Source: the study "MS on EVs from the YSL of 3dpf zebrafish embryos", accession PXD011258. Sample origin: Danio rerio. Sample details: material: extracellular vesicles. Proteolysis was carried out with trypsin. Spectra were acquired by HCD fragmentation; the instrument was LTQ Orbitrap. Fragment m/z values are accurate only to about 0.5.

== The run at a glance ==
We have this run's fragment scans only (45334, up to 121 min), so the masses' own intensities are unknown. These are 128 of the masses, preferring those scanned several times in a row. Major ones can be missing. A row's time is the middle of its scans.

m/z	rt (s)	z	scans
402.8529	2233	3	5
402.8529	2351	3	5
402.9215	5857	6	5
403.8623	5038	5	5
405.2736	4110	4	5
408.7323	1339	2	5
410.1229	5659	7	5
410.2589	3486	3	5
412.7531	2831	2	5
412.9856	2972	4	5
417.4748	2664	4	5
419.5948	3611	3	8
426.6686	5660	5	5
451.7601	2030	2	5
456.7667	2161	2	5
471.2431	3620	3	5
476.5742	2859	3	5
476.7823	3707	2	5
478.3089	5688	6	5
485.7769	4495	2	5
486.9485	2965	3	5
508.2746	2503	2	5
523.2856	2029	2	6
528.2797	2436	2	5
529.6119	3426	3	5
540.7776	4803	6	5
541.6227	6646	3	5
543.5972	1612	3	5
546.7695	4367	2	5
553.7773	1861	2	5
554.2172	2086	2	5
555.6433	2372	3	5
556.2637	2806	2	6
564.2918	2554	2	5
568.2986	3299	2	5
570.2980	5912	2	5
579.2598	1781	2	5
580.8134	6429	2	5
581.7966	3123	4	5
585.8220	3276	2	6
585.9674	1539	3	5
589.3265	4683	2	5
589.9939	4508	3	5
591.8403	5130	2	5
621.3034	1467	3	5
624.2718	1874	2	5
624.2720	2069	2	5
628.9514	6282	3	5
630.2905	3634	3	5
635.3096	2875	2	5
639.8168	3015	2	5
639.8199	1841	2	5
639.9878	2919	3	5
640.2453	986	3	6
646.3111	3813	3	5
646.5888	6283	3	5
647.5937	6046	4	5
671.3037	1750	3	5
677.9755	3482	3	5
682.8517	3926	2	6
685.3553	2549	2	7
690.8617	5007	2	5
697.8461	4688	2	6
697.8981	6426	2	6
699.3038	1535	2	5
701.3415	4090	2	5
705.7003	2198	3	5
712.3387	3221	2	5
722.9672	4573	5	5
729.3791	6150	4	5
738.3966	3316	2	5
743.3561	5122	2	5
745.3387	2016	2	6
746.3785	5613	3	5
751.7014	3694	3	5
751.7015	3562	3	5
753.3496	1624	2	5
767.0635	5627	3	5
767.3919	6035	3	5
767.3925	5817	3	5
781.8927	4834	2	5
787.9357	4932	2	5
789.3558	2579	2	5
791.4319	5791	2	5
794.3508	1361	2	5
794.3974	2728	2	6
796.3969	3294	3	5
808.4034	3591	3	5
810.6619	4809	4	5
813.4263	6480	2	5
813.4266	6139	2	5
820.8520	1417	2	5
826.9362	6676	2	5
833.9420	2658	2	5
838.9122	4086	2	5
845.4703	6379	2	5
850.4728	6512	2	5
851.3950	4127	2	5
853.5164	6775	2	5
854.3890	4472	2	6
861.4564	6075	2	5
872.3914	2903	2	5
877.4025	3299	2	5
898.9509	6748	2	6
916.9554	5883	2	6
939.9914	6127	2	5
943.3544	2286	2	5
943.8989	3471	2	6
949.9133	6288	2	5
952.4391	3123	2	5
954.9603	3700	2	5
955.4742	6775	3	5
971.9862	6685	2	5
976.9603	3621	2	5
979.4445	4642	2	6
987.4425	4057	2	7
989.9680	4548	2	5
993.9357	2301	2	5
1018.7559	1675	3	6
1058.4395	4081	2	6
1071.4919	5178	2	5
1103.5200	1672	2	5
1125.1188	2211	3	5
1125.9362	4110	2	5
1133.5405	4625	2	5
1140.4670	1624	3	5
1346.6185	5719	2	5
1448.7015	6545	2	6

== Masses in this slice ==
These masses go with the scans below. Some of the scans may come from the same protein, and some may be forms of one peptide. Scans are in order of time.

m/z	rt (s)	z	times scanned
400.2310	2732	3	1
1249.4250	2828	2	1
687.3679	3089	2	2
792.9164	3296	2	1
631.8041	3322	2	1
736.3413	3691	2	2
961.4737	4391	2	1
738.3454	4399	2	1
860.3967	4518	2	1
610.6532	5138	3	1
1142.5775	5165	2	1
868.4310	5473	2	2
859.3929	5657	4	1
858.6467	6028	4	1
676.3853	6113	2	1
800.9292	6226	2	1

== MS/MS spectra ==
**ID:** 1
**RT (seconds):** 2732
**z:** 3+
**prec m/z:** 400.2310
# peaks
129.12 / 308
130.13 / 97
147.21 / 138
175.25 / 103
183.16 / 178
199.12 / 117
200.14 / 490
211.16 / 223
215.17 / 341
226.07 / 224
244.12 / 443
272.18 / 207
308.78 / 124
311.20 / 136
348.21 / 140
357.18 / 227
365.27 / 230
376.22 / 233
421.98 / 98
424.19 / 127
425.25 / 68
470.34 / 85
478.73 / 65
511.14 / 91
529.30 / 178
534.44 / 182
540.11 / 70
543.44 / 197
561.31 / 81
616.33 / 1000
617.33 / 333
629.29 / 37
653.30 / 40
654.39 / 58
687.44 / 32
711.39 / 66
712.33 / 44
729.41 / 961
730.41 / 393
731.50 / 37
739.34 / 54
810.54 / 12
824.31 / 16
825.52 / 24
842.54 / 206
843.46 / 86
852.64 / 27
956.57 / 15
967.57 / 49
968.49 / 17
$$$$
Candidate sequences:
1) IENILSEKPR - almost certain
From: Paraoxonase (pon3.1, E7FFZ8)
Annotated peaks: 616.33 y5, 729.41 y6, 244.12 y6³⁺, 730.41 y6 13C, 215.17 a2, 617.33 y5 13C, 365.27 y6²⁺, 357.18 b3, 272.18 y2, 842.54 y7, 543.44 y9²⁺, 534.44 y9-H2O²⁺, 529.30 y4, 308.78 y5²⁺, 175.25 y1, 421.98 y7²⁺, 843.46 y7 13C, 470.34 b4, 711.39 y6-H2O, 478.73 y8²⁺, 653.30 b6-NH3, 825.52 y7-NH3, 956.57 y8

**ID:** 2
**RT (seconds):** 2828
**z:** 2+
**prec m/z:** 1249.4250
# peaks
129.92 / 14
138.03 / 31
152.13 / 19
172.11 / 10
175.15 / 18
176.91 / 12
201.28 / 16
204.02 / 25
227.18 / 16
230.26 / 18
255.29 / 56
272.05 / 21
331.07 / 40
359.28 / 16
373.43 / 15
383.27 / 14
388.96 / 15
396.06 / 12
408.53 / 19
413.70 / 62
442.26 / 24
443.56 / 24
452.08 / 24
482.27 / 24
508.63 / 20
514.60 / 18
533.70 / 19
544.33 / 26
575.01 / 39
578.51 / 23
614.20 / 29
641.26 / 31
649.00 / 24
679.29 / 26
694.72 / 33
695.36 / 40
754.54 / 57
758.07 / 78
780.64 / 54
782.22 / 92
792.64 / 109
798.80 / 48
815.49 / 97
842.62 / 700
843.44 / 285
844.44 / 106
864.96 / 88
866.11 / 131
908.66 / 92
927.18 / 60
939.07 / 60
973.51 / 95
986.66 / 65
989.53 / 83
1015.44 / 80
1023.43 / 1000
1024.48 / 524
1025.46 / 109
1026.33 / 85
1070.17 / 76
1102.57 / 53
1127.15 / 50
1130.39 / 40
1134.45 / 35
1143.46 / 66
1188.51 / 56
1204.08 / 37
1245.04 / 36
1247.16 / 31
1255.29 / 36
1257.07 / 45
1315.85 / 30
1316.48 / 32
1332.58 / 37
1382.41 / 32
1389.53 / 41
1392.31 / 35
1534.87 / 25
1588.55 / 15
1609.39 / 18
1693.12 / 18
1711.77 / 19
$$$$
Candidate sequences: unknown

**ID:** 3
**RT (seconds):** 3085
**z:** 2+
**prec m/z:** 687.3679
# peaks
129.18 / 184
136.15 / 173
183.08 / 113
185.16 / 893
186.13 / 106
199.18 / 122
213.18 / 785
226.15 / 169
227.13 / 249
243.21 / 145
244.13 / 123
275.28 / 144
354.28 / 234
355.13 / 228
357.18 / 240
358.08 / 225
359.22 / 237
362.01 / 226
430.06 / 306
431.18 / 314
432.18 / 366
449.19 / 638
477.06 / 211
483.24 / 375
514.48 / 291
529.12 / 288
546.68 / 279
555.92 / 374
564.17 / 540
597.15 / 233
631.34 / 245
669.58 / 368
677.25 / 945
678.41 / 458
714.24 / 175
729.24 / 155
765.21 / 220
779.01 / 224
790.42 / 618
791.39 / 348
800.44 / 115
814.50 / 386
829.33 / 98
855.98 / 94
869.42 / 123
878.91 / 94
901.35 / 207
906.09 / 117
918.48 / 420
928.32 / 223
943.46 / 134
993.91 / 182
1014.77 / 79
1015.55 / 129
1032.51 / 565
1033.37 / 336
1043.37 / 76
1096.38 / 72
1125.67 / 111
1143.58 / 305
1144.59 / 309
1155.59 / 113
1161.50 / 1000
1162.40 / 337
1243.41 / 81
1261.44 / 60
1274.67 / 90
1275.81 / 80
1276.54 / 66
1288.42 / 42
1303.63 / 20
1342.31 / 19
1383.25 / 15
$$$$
Candidate sequences:
1) VLENQLIDSSQK - almost certain
From: Nucleolar protein 6 (nol6, F1Q4S6)
Annotated peaks: 1161.50 y10, 677.25 y6, 185.16 a2, 213.18 b2, 449.19 y4, 790.42 y7, 1032.51 y9, 564.17 y5, 918.48 y8, 432.18 y4-NH3, 791.39 y7 13C, 1162.40 y10 13C, 1033.37 y9 13C, 431.18 y4-H2O, 275.28 y2, 1015.55 y9-NH3, 1274.67 y11, 1275.81 y11 13C

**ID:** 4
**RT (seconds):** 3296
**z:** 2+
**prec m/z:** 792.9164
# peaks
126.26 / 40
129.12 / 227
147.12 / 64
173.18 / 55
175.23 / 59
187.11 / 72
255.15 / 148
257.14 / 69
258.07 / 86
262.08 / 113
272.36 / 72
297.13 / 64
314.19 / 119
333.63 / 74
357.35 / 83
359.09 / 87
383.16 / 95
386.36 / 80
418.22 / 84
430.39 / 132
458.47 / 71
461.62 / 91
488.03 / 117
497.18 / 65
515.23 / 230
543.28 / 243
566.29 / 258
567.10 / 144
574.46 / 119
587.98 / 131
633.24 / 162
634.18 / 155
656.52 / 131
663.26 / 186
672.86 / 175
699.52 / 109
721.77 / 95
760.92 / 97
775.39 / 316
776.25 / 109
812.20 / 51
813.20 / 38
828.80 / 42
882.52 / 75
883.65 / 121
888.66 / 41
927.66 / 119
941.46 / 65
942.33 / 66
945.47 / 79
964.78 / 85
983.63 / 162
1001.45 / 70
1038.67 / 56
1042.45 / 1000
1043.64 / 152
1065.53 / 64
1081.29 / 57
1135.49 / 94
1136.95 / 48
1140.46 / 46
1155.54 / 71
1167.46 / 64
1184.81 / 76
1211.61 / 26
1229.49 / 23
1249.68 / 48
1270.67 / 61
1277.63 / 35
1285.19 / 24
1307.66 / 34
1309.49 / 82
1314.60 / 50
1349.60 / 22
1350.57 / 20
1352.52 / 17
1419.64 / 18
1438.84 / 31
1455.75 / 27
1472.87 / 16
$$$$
Candidate sequences:
1) GEKDIPGLTDSTVPR - almost certain
From: 40S ribosomal protein S6 (rps6, Q6DHL6)
Annotated peaks: 1042.45 y10, 775.39 y7, 543.28 b5, 515.23 a5, 1043.64 y10 13C, 255.15 y2-NH3, 430.39 b4, 776.25 y7 13C, 945.47 y9, 187.11 b2, 272.36 y2, 1155.54 y11, 297.13 b3-H2O, 1270.67 y12, 175.23 y1, 888.66 y8

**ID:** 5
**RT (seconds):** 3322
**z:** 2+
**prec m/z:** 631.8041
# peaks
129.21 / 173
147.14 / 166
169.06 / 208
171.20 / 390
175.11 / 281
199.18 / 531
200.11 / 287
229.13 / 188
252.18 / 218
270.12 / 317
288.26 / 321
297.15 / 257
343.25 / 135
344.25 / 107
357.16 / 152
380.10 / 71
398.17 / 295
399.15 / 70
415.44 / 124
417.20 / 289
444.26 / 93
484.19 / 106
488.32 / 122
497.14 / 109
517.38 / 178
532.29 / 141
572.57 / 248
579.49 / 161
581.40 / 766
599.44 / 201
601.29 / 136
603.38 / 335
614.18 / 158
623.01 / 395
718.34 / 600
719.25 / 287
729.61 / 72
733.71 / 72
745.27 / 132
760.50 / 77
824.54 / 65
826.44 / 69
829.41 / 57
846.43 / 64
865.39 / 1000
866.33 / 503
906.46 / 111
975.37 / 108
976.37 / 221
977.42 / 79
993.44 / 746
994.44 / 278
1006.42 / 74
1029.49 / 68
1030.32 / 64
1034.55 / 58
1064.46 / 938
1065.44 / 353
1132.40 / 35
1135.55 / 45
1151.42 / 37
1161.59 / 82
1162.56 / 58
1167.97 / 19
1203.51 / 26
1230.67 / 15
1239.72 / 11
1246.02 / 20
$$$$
Candidate sequences:
1) (-17.03)-QSAQLM(+15.99)STELR - almost certain
From: MAM domain-containing 2a (mamdc2a, A0A0R4ITP4)
Annotated peaks: 865.39 y7, 1064.46 y9, 993.44 y8, 199.18 b2, 866.33 y7 13C, 623.01 precursor-H2O²⁺, 171.20 a2, 1065.44 y9 13C, 288.26 y2, 270.12 b3, 398.17 b4, 417.20 y3, 175.11 y1, 994.44 y8 13C, 252.18 b3-H2O, 745.27 b7, 497.14 y8²⁺, 975.37 b9, 380.10 b4-H2O, 846.43 b8, 829.41 b8-NH3, 1151.42 y10

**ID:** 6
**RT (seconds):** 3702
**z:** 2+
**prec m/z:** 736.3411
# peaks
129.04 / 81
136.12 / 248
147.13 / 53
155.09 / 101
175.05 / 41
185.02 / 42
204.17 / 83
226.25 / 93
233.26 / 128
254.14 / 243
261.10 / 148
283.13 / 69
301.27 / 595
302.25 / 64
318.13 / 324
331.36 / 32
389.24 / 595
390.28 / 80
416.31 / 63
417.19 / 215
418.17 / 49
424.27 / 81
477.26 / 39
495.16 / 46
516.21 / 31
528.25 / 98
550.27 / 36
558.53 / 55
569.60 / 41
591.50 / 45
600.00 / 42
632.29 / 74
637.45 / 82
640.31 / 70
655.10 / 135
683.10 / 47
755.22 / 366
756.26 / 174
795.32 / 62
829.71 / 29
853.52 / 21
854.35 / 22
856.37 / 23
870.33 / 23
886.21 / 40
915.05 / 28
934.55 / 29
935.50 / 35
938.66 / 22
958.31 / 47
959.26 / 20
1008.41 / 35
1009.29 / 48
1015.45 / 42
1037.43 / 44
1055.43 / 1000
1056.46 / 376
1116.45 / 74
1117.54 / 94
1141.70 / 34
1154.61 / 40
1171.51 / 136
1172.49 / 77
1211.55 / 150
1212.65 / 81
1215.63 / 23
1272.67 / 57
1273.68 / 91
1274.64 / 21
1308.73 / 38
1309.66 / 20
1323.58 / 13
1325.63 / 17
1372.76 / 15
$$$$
Candidate sequences:
1) YPGVPYYSEDPGK - almost certain
From: a variant or close relative of Paraoxonase (pon3.1, E7FFZ8)
Annotated peaks: 1055.43 y9, 389.24 a4 or y7-H2O²⁺, 301.27 y3, 318.13 b3, 417.19 b4, 1211.55 y11, 261.10 b2, 1171.51 b10, 655.10 y12²⁺, 233.26 a2, 528.25 y5-NH3 or y9²⁺, 204.17 y2, 129.04 y1-H2O, 1212.65 y11 13C, 1172.49 b10 13C, 632.29 y6, 283.13 y3-H2O, 416.31 y4, 795.32 y7, 147.13 y1, 418.17 b4 13C, 958.31 y8, 1037.43 y9-H2O, 1154.61 y10, 1308.73 y12, 959.26 y8 13C, 1309.66 y12 13C, 1325.63 b12

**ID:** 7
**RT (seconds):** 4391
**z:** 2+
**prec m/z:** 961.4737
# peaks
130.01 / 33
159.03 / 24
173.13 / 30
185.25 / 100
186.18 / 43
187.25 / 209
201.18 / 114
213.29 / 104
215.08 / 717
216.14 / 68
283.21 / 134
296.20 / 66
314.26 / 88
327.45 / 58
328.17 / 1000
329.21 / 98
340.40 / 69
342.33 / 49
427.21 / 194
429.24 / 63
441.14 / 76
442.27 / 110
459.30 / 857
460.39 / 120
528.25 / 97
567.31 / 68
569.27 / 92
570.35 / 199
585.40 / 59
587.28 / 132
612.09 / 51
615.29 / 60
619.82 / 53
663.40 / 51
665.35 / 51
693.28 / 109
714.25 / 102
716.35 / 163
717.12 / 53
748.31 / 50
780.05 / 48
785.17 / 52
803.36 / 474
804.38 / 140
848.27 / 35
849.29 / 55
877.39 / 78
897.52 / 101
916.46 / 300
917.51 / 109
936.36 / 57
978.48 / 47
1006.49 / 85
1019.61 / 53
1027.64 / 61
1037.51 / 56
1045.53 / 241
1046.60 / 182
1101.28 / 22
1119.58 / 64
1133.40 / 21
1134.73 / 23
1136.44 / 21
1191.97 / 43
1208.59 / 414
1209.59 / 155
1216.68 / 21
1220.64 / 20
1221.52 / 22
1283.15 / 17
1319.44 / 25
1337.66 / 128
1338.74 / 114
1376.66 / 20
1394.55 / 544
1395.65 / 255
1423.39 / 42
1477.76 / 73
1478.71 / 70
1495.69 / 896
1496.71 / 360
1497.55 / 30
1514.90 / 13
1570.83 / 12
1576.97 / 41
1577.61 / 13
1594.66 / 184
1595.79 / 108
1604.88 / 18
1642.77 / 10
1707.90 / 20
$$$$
Candidate sequences:
1) DVLVTGEYEISEQPNTK - almost certain
From: Tmed10 protein (tmed10, Q6NWI7)
Annotated peaks: 328.17 b3, 1495.69 y13, 459.30 y4, 215.08 b2, 1394.55 y12, 803.36 y7, 1208.59 y10, 1496.71 y13 13C, 916.46 y8, 1395.65 y12 13C, 1045.53 y9, 570.35 y5-NH3, 427.21 b4, 1594.66 y14, 1046.60 y9 13C, 716.35 y6, 1209.59 y10 13C, 804.38 y7 13C, 587.28 y5, 1337.66 y11, 460.39 y4 13C, 1338.74 y11 13C, 442.27 y4-NH3, 917.51 y8 13C, 1595.79 y14 13C, 714.25 b7, 528.25 b5, 569.27 y5-H2O, 1006.49 b9, 877.39 b8, 441.14 y4-H2O, 1477.76 y13-H2O, 567.31 b6-H2O, 1119.58 b10, 1027.64 y9-H2O, 585.40 b6, 748.31 y13²⁺, 978.48 a9, 130.01 y1-NH3, 1707.90 y15, 1376.66 y12-H2O

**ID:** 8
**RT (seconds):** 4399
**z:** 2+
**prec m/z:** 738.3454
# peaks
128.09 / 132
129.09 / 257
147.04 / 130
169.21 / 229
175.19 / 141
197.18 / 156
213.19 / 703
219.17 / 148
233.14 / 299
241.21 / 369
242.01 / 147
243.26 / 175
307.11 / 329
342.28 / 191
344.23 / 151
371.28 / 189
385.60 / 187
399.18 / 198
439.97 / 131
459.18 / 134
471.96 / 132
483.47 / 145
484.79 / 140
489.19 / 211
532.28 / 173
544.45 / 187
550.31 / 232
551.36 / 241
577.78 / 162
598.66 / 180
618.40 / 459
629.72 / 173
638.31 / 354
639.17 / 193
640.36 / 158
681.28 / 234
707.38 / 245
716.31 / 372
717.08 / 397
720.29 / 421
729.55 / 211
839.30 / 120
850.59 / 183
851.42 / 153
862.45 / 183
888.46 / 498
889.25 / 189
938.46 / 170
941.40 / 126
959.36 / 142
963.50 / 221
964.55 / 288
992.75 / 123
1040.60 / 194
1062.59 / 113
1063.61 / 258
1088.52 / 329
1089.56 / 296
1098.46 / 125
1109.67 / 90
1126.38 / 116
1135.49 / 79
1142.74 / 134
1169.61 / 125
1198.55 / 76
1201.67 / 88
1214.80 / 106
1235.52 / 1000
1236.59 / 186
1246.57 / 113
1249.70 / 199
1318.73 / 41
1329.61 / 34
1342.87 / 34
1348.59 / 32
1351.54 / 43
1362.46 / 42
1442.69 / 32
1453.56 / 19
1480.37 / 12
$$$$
Candidate sequences:
1) (+26.02)-TIFAEHISDEC(+57.02)K - highly likely
From: Large ribosomal subunit protein uL3 (rpl3, Q6Q418)
Annotated peaks: 1235.52 y10, 213.19 a2, 888.46 y7, 618.40 y10²⁺, 241.21 b2, 638.31 y5, 1088.52 y9, 307.11 y2, 129.09 y1-H2O, 707.38 b6-H2O, 551.36 y4, 729.55 precursor-H2O²⁺, 1040.60 b9, 639.17 y5 13C, 1236.59 y10 13C, 459.18 b4, 128.09 b1, 147.04 y1, 1169.61 b10, 1329.61 b11, 1348.59 y11

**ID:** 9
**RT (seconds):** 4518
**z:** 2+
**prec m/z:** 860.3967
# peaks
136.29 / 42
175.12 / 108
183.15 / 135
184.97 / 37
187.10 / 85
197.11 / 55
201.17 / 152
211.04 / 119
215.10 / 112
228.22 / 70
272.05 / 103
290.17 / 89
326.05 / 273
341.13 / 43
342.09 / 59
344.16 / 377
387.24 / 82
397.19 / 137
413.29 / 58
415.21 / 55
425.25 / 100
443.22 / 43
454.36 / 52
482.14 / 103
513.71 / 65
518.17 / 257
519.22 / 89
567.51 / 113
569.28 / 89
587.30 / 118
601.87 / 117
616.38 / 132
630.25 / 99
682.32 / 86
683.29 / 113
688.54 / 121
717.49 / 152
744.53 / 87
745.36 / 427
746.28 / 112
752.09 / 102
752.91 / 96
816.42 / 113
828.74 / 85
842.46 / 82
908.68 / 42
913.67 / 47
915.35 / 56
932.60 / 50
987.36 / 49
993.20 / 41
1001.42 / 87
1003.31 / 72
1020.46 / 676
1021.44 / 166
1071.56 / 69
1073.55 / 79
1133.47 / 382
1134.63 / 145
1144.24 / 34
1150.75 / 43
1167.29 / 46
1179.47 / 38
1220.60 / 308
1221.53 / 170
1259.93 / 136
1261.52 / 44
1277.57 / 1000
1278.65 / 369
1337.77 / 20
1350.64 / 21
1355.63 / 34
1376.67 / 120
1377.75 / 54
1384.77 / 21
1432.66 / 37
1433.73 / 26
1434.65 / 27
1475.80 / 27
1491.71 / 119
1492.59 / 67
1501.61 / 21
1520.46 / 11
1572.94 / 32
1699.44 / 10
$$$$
Candidate sequences:
1) EVDVGSLC(+57.02)DNIEVDR - almost certain
From: Paraoxonase (pon3.1, E7FFZ8)
Annotated peaks: 1277.57 y11, 1020.46 y8, 745.36 y6, 1133.47 y9, 344.16 b3, 1278.65 y11 13C, 1220.60 y10, 326.05 b3-H2O, 518.17 y4, 1221.53 y10 13C, 1021.44 y8 13C, 201.17 a2, 1134.63 y9 13C, 1376.67 y12, 1491.71 y13, 211.04 b2-H2O, 587.30 b6, 567.51 y9²⁺, 746.28 y6 13C, 175.12 y1, 272.05 y2-H2O, 482.14 b5-H2O, 425.25 b4-H2O, 519.22 y4 13C, 290.17 y2, 569.28 b6-H2O, 682.32 b7-H2O, 842.46 y7-H2O or b8-H2O, 1071.56 b10-H2O, 1492.59 y13 13C, 415.21 a4, 1377.75 y12 13C, 443.22 b4

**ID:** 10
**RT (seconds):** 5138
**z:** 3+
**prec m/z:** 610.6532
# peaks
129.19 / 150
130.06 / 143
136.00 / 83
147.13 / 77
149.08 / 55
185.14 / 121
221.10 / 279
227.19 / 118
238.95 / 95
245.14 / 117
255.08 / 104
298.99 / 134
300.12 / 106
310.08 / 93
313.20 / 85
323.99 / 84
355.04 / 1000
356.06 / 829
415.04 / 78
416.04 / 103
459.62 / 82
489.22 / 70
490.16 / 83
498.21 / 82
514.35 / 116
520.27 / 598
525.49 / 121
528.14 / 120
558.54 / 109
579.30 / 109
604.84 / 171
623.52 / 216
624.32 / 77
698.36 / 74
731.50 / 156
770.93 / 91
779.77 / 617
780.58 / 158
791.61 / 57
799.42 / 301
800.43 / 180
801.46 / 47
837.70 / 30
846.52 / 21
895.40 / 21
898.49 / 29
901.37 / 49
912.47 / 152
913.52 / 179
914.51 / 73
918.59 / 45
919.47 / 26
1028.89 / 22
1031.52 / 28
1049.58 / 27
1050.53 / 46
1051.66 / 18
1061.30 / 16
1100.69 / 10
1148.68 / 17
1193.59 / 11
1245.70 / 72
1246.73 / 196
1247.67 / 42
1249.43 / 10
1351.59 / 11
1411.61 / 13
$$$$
Candidate sequences:
1) (+42.01)-DDPSKPVHLTAFLGYK - more likely than not
From: Large ribosomal subunit protein uL3 (rpl3, Q6Q418), if the peptide is right
Annotated peaks: 779.77 y14²⁺, 520.27 y14³⁺, 799.42 y7, 623.52 y11²⁺, 800.43 y7 13C, 604.84 precursor-H2O³⁺, 912.47 y8, 129.19 y1-H2O, 525.49 y9²⁺, 245.14 a2, 558.54 y15³⁺ or b10-NH3²⁺, 255.08 b2-H2O, 416.04 y11³⁺, 310.08 y2, 770.93 y14-NH3²⁺ or y14-H2O²⁺, 136.00 Y immonium, 459.62 b8²⁺, 147.13 y1, 698.36 y6, 1245.70 y11, 901.37 b8-NH3, 918.59 b8, 1031.52 b9, 1049.58 y9, 919.47 b8 13C, 895.40 y8-NH3, 1148.68 y10

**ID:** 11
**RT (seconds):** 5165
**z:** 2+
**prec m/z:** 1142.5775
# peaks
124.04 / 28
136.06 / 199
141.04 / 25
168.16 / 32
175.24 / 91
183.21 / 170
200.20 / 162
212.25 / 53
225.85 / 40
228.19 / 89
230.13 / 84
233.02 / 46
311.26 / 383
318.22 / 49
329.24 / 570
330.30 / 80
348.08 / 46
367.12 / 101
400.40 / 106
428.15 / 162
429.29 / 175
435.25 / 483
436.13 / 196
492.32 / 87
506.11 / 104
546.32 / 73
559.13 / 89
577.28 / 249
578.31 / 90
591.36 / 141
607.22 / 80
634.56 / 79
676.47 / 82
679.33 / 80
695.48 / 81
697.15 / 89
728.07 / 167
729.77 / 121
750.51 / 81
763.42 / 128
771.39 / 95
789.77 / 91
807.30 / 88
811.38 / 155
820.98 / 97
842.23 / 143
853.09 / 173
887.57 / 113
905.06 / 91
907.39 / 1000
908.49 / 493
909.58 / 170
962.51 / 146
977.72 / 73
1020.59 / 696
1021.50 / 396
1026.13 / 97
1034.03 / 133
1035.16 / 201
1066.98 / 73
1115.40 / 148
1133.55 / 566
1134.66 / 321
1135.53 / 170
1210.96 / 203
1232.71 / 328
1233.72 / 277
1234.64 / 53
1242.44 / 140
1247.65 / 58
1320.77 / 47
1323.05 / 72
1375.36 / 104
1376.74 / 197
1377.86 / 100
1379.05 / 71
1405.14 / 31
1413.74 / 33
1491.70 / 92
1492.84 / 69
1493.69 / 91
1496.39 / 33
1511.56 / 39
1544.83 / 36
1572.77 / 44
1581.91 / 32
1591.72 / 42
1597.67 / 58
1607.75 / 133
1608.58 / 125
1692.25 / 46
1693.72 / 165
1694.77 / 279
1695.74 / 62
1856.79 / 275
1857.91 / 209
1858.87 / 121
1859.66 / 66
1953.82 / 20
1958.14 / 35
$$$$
Candidate sequences:
1) VTQVYSDDGSVIIGSSVAAPYR - almost certain
From: Paraoxonase (pon3.1, E7FFZ8)
Annotated peaks: 907.39 y9, 1020.59 y10, 329.24 b3, 435.25 y3, 1021.50 y10 13C, 311.26 b3-H2O, 1232.71 y12, 1233.72 y12 13C, 1856.79 y18, 577.28 y5, 1857.91 y18 13C, 136.06 Y immonium, 1376.74 y14, 436.13 y3 13C, 183.21 b2-H2O, 1693.72 y17, 428.15 b4, 591.36 b5, 763.42 y7, 400.40 a4, 506.11 y4, 1377.86 y14 13C, 1491.70 y15, 175.24 y1, 578.31 y5 13C, 676.47 y6, 1492.84 y15 13C, 1247.65 b12-NH3, 1591.72 b16-NH3

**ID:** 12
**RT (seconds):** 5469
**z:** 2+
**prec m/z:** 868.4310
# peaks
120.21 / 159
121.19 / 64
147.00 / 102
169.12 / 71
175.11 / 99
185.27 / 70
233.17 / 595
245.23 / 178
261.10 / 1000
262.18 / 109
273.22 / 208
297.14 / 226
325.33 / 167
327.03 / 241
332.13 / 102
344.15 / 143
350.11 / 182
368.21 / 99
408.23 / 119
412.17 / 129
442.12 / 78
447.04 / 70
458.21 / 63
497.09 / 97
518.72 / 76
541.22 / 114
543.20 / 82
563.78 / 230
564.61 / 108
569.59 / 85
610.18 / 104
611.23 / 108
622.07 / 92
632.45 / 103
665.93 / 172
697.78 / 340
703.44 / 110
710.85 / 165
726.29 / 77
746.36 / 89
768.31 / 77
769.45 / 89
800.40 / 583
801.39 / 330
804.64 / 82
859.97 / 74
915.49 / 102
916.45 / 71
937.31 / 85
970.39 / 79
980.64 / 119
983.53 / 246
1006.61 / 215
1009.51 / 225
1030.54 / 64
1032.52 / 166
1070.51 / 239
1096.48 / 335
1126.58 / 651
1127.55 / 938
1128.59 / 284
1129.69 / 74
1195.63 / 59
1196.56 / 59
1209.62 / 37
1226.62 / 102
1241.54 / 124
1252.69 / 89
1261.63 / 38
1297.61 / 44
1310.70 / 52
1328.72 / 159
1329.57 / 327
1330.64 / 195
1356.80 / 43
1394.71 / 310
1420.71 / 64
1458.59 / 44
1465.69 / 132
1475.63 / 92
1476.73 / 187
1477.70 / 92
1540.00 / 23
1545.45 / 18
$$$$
Candidate sequences:
1) LFFSDPNDPAGSEVIK - almost certain
From: a variant or close relative of Paraoxonase (pon3.1, E7FFZ8)
Annotated peaks: 261.10 b2, 1126.58 y11, 233.17 a2, 800.40 y8, 801.39 y8 13C, 563.78 y11²⁺, 1476.73 b14, 1328.72 y13, 120.21 F immonium, 1241.54 y12, 408.23 b3, 703.44 y7, 610.18 b5, 632.45 y6, 915.49 y9, 147.00 y1, 1477.70 b14 13C, 1475.63 y14, 916.45 y9 13C, 458.21 y9²⁺, 1310.70 y13-H2O

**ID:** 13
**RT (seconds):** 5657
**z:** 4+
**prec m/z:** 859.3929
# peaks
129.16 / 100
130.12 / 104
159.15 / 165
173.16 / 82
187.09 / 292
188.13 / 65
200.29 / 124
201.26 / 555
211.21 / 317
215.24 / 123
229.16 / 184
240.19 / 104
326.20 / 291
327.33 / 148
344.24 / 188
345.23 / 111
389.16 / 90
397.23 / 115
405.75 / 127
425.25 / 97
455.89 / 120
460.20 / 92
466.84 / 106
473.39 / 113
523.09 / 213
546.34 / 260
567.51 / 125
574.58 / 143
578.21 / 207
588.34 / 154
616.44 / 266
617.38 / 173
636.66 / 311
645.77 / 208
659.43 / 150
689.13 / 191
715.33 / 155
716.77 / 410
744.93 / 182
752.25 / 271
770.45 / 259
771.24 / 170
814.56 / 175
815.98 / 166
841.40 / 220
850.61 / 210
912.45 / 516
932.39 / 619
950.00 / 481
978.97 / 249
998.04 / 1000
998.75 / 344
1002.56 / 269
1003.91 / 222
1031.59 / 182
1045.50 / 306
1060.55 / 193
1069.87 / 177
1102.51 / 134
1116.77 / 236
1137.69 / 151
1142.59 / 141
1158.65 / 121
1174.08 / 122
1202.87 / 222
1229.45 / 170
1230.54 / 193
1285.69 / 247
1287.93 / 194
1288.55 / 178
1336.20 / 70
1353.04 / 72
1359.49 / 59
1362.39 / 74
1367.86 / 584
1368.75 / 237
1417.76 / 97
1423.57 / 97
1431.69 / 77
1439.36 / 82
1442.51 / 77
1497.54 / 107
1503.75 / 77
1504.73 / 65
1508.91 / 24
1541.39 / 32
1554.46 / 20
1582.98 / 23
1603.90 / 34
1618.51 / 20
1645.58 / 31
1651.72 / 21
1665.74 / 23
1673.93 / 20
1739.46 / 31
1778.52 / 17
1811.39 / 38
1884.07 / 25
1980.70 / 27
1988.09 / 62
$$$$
Candidate sequences:
1) EVDVGSLC(+57.02)DNIEVDRESGDLWLGC(+57.02)HPNGYK as its M+1 isotope - highly likely
2) EVDVGSLC(+57.02)DN(+0.98)IEVDRESGDLWLGC(+57.02)HPNGYK - less likely
From: a variant or close relative of Paraoxonase (pon3.1, E7FFZ8)
Annotated peaks, assuming the first: 998.04 y26³⁺, 932.39 y8, 1367.86 y23²⁺, 201.26 a2, 912.45 y23³⁺, 950.00 y24³⁺, 211.21 b2-H2O, 1045.50 y9, 326.20 b3-H2O, 1002.56 y17²⁺, 616.44 y10²⁺, 978.97 y25³⁺ or b18-H2O²⁺, 1116.77 y19²⁺, 578.21 y5, 1287.93 y22²⁺, 1230.54 y21²⁺, 344.24 b3, 229.16 b2, 744.93 y19³⁺, 159.15 W immonium, 715.33 y6, 466.84 y8²⁺, 130.12 y1-NH3, 129.16 y1-H2O, 425.25 b4-H2O

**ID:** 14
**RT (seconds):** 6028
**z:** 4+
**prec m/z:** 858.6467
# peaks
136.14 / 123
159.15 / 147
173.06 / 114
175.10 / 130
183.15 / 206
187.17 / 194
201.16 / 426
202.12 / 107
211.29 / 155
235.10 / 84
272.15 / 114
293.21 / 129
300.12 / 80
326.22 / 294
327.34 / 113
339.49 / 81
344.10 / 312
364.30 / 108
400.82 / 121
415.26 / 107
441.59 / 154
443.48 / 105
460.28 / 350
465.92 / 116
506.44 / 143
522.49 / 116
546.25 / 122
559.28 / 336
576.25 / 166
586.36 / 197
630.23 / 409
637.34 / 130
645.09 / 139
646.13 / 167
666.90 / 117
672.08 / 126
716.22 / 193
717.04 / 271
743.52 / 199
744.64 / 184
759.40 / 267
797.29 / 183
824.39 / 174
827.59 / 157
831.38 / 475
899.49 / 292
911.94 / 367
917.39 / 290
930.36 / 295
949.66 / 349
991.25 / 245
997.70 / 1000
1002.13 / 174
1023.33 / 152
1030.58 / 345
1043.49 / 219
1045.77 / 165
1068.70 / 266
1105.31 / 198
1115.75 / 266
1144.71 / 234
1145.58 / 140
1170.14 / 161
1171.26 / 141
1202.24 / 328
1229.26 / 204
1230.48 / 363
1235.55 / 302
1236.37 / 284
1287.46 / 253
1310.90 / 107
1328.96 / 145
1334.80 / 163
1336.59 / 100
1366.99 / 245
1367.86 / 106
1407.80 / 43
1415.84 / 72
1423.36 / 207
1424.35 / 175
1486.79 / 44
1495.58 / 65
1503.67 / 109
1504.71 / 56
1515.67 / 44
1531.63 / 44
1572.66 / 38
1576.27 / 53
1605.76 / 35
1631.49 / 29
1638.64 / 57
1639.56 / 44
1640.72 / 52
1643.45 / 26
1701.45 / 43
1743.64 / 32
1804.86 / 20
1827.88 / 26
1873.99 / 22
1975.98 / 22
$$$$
Candidate sequences:
1) EVDVGSLC(+57.02)DNIEVDRESGDLWLGC(+57.02)HPNAFK - highly likely
From: Paraoxonase (pon3.1, E7FFZ8)
Annotated peaks: 201.16 a2, 1030.58 y27³⁺, 559.28 y5-NH3 or a6, 1202.24 b11, 344.10 b3, 930.36 y8, 326.22 b3-H2O, 1068.70 y28³⁺, 1115.75 y19²⁺, 1366.99 y23²⁺, 1043.49 y9, 1423.36 y24²⁺, 183.15 y3²⁺, 1229.26 y21²⁺, 576.25 y5, 1045.77 b19²⁺, 1023.33 b27³⁺, 159.15 W immonium, 672.08 y11²⁺, 522.49 y9²⁺, 465.92 y8²⁺, 415.26 a4, 1495.58 y26²⁺

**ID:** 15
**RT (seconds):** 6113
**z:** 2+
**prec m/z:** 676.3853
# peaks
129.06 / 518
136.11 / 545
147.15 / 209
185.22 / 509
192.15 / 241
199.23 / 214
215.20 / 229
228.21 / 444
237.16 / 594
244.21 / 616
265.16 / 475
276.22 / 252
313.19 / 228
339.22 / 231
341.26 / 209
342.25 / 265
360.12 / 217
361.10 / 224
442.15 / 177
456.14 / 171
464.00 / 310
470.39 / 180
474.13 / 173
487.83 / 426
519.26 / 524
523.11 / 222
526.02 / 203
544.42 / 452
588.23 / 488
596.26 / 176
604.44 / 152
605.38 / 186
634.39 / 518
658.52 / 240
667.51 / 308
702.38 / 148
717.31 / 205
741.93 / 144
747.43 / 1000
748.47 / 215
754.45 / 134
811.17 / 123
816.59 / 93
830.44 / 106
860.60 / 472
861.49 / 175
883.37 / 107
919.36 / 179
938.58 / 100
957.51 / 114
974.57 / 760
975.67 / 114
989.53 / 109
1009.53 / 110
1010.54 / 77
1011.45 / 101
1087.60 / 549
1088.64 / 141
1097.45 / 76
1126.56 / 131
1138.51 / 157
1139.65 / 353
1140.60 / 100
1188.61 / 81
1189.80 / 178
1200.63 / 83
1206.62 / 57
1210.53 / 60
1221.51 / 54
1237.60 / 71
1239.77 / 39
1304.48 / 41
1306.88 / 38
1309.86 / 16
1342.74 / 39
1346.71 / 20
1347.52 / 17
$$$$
Candidate sequences:
1) YTLNLLDFKPK - almost certain
From: Paraoxonase (pon3.1, E7FFZ8)
Annotated peaks: 747.43 y6, 974.57 y8, 244.21 y2, 237.16 a2, 1087.60 y9, 519.26 y4, 129.06 y1-H2O, 634.39 y5, 265.16 b2, 860.60 y7, 544.42 y9²⁺, 487.83 y8²⁺, 667.51 precursor-H2O²⁺, 360.12 b3-H2O, 748.47 y6 13C, 147.15 y1, 605.38 b5, 861.49 y7 13C, 1088.64 y9 13C, 957.51 y8-NH3, 975.67 y8 13C, 1188.61 y10 or b10-NH3

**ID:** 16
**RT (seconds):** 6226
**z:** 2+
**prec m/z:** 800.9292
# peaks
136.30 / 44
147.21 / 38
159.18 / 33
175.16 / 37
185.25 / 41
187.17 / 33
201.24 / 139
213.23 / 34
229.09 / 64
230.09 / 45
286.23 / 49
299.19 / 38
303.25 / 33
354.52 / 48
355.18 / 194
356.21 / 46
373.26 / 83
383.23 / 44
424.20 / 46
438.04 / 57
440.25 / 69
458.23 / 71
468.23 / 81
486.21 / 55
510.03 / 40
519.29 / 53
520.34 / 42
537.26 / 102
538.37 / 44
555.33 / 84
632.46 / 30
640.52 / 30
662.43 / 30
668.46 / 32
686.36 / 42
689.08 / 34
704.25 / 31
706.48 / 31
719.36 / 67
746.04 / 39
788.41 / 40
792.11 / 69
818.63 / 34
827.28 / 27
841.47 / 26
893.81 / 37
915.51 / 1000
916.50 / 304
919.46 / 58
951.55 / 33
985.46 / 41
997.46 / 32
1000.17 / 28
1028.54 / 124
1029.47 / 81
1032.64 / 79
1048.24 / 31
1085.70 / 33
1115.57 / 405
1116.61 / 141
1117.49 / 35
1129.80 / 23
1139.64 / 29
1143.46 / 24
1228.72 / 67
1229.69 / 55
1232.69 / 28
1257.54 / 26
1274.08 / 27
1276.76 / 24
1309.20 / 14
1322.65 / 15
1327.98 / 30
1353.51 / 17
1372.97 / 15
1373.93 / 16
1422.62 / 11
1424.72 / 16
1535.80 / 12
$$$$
Candidate sequences:
1) DLGSISLPVSLSEQR - almost certain
From: Syntaxin-12 isoform X1 (stx12, A0AC58HY10)
Annotated peaks: 915.51 y8, 1115.57 y10, 916.50 y8 13C, 355.18 b4-H2O, 1116.61 y10 13C, 201.24 a2, 1028.54 y9, 555.33 b6-H2O, 373.26 b4, 1029.47 y9 13C, 468.23 b5-H2O, 792.11 precursor-H2O²⁺, 1228.72 y11, 719.36 y6, 229.09 b2, 486.21 b5, 1229.69 y11 13C, 519.29 y4, 356.21 b4-H2O 13C, 686.36 b7, 175.16 y1, 951.55 b10-H2O, 303.25 y2, 668.46 b7-H2O, 632.46 y5

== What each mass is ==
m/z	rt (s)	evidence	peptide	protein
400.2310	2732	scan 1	IENILSEKPR	pon3.1
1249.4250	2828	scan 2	unknown	-
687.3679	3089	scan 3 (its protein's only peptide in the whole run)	VLENQLIDSSQK	nol6 (rests on one peptide)
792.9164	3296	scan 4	GEKDIPGLTDSTVPR	rps6
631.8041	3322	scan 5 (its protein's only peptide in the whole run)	(-17.03)-QSAQLM(+15.99)STELR	mamdc2a (rests on one peptide)
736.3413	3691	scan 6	YPGVPYYSEDPGK	a variant or close relative of pon3.1
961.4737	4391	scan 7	DVLVTGEYEISEQPNTK	tmed10
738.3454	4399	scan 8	(+26.02)-TIFAEHISDEC(+57.02)K	rpl3
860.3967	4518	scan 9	EVDVGSLC(+57.02)DNIEVDR	pon3.1
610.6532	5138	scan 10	(+42.01)-DDPSKPVHLTAFLGYK (uncertain)	rpl3, if the peptide is right
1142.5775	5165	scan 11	VTQVYSDDGSVIIGSSVAAPYR	pon3.1
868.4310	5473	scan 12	LFFSDPNDPAGSEVIK	a variant or close relative of pon3.1
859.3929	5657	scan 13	EVDVGSLC(+57.02)DNIEVDRESGDLWLGC(+57.02)HPNGYK as its M+1 isotope	a variant or close relative of pon3.1
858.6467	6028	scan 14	EVDVGSLC(+57.02)DNIEVDRESGDLWLGC(+57.02)HPNAFK	pon3.1
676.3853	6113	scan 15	YTLNLLDFKPK	pon3.1
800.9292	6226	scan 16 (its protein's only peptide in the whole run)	DLGSISLPVSLSEQR	stx12 (rests on one peptide)

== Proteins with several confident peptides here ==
- Scans 1, 6, 9, 11, 12, 13, 14 and 15: 8 peptides of Paraoxonase (pon3.1, E7FFZ8) or of its close relatives.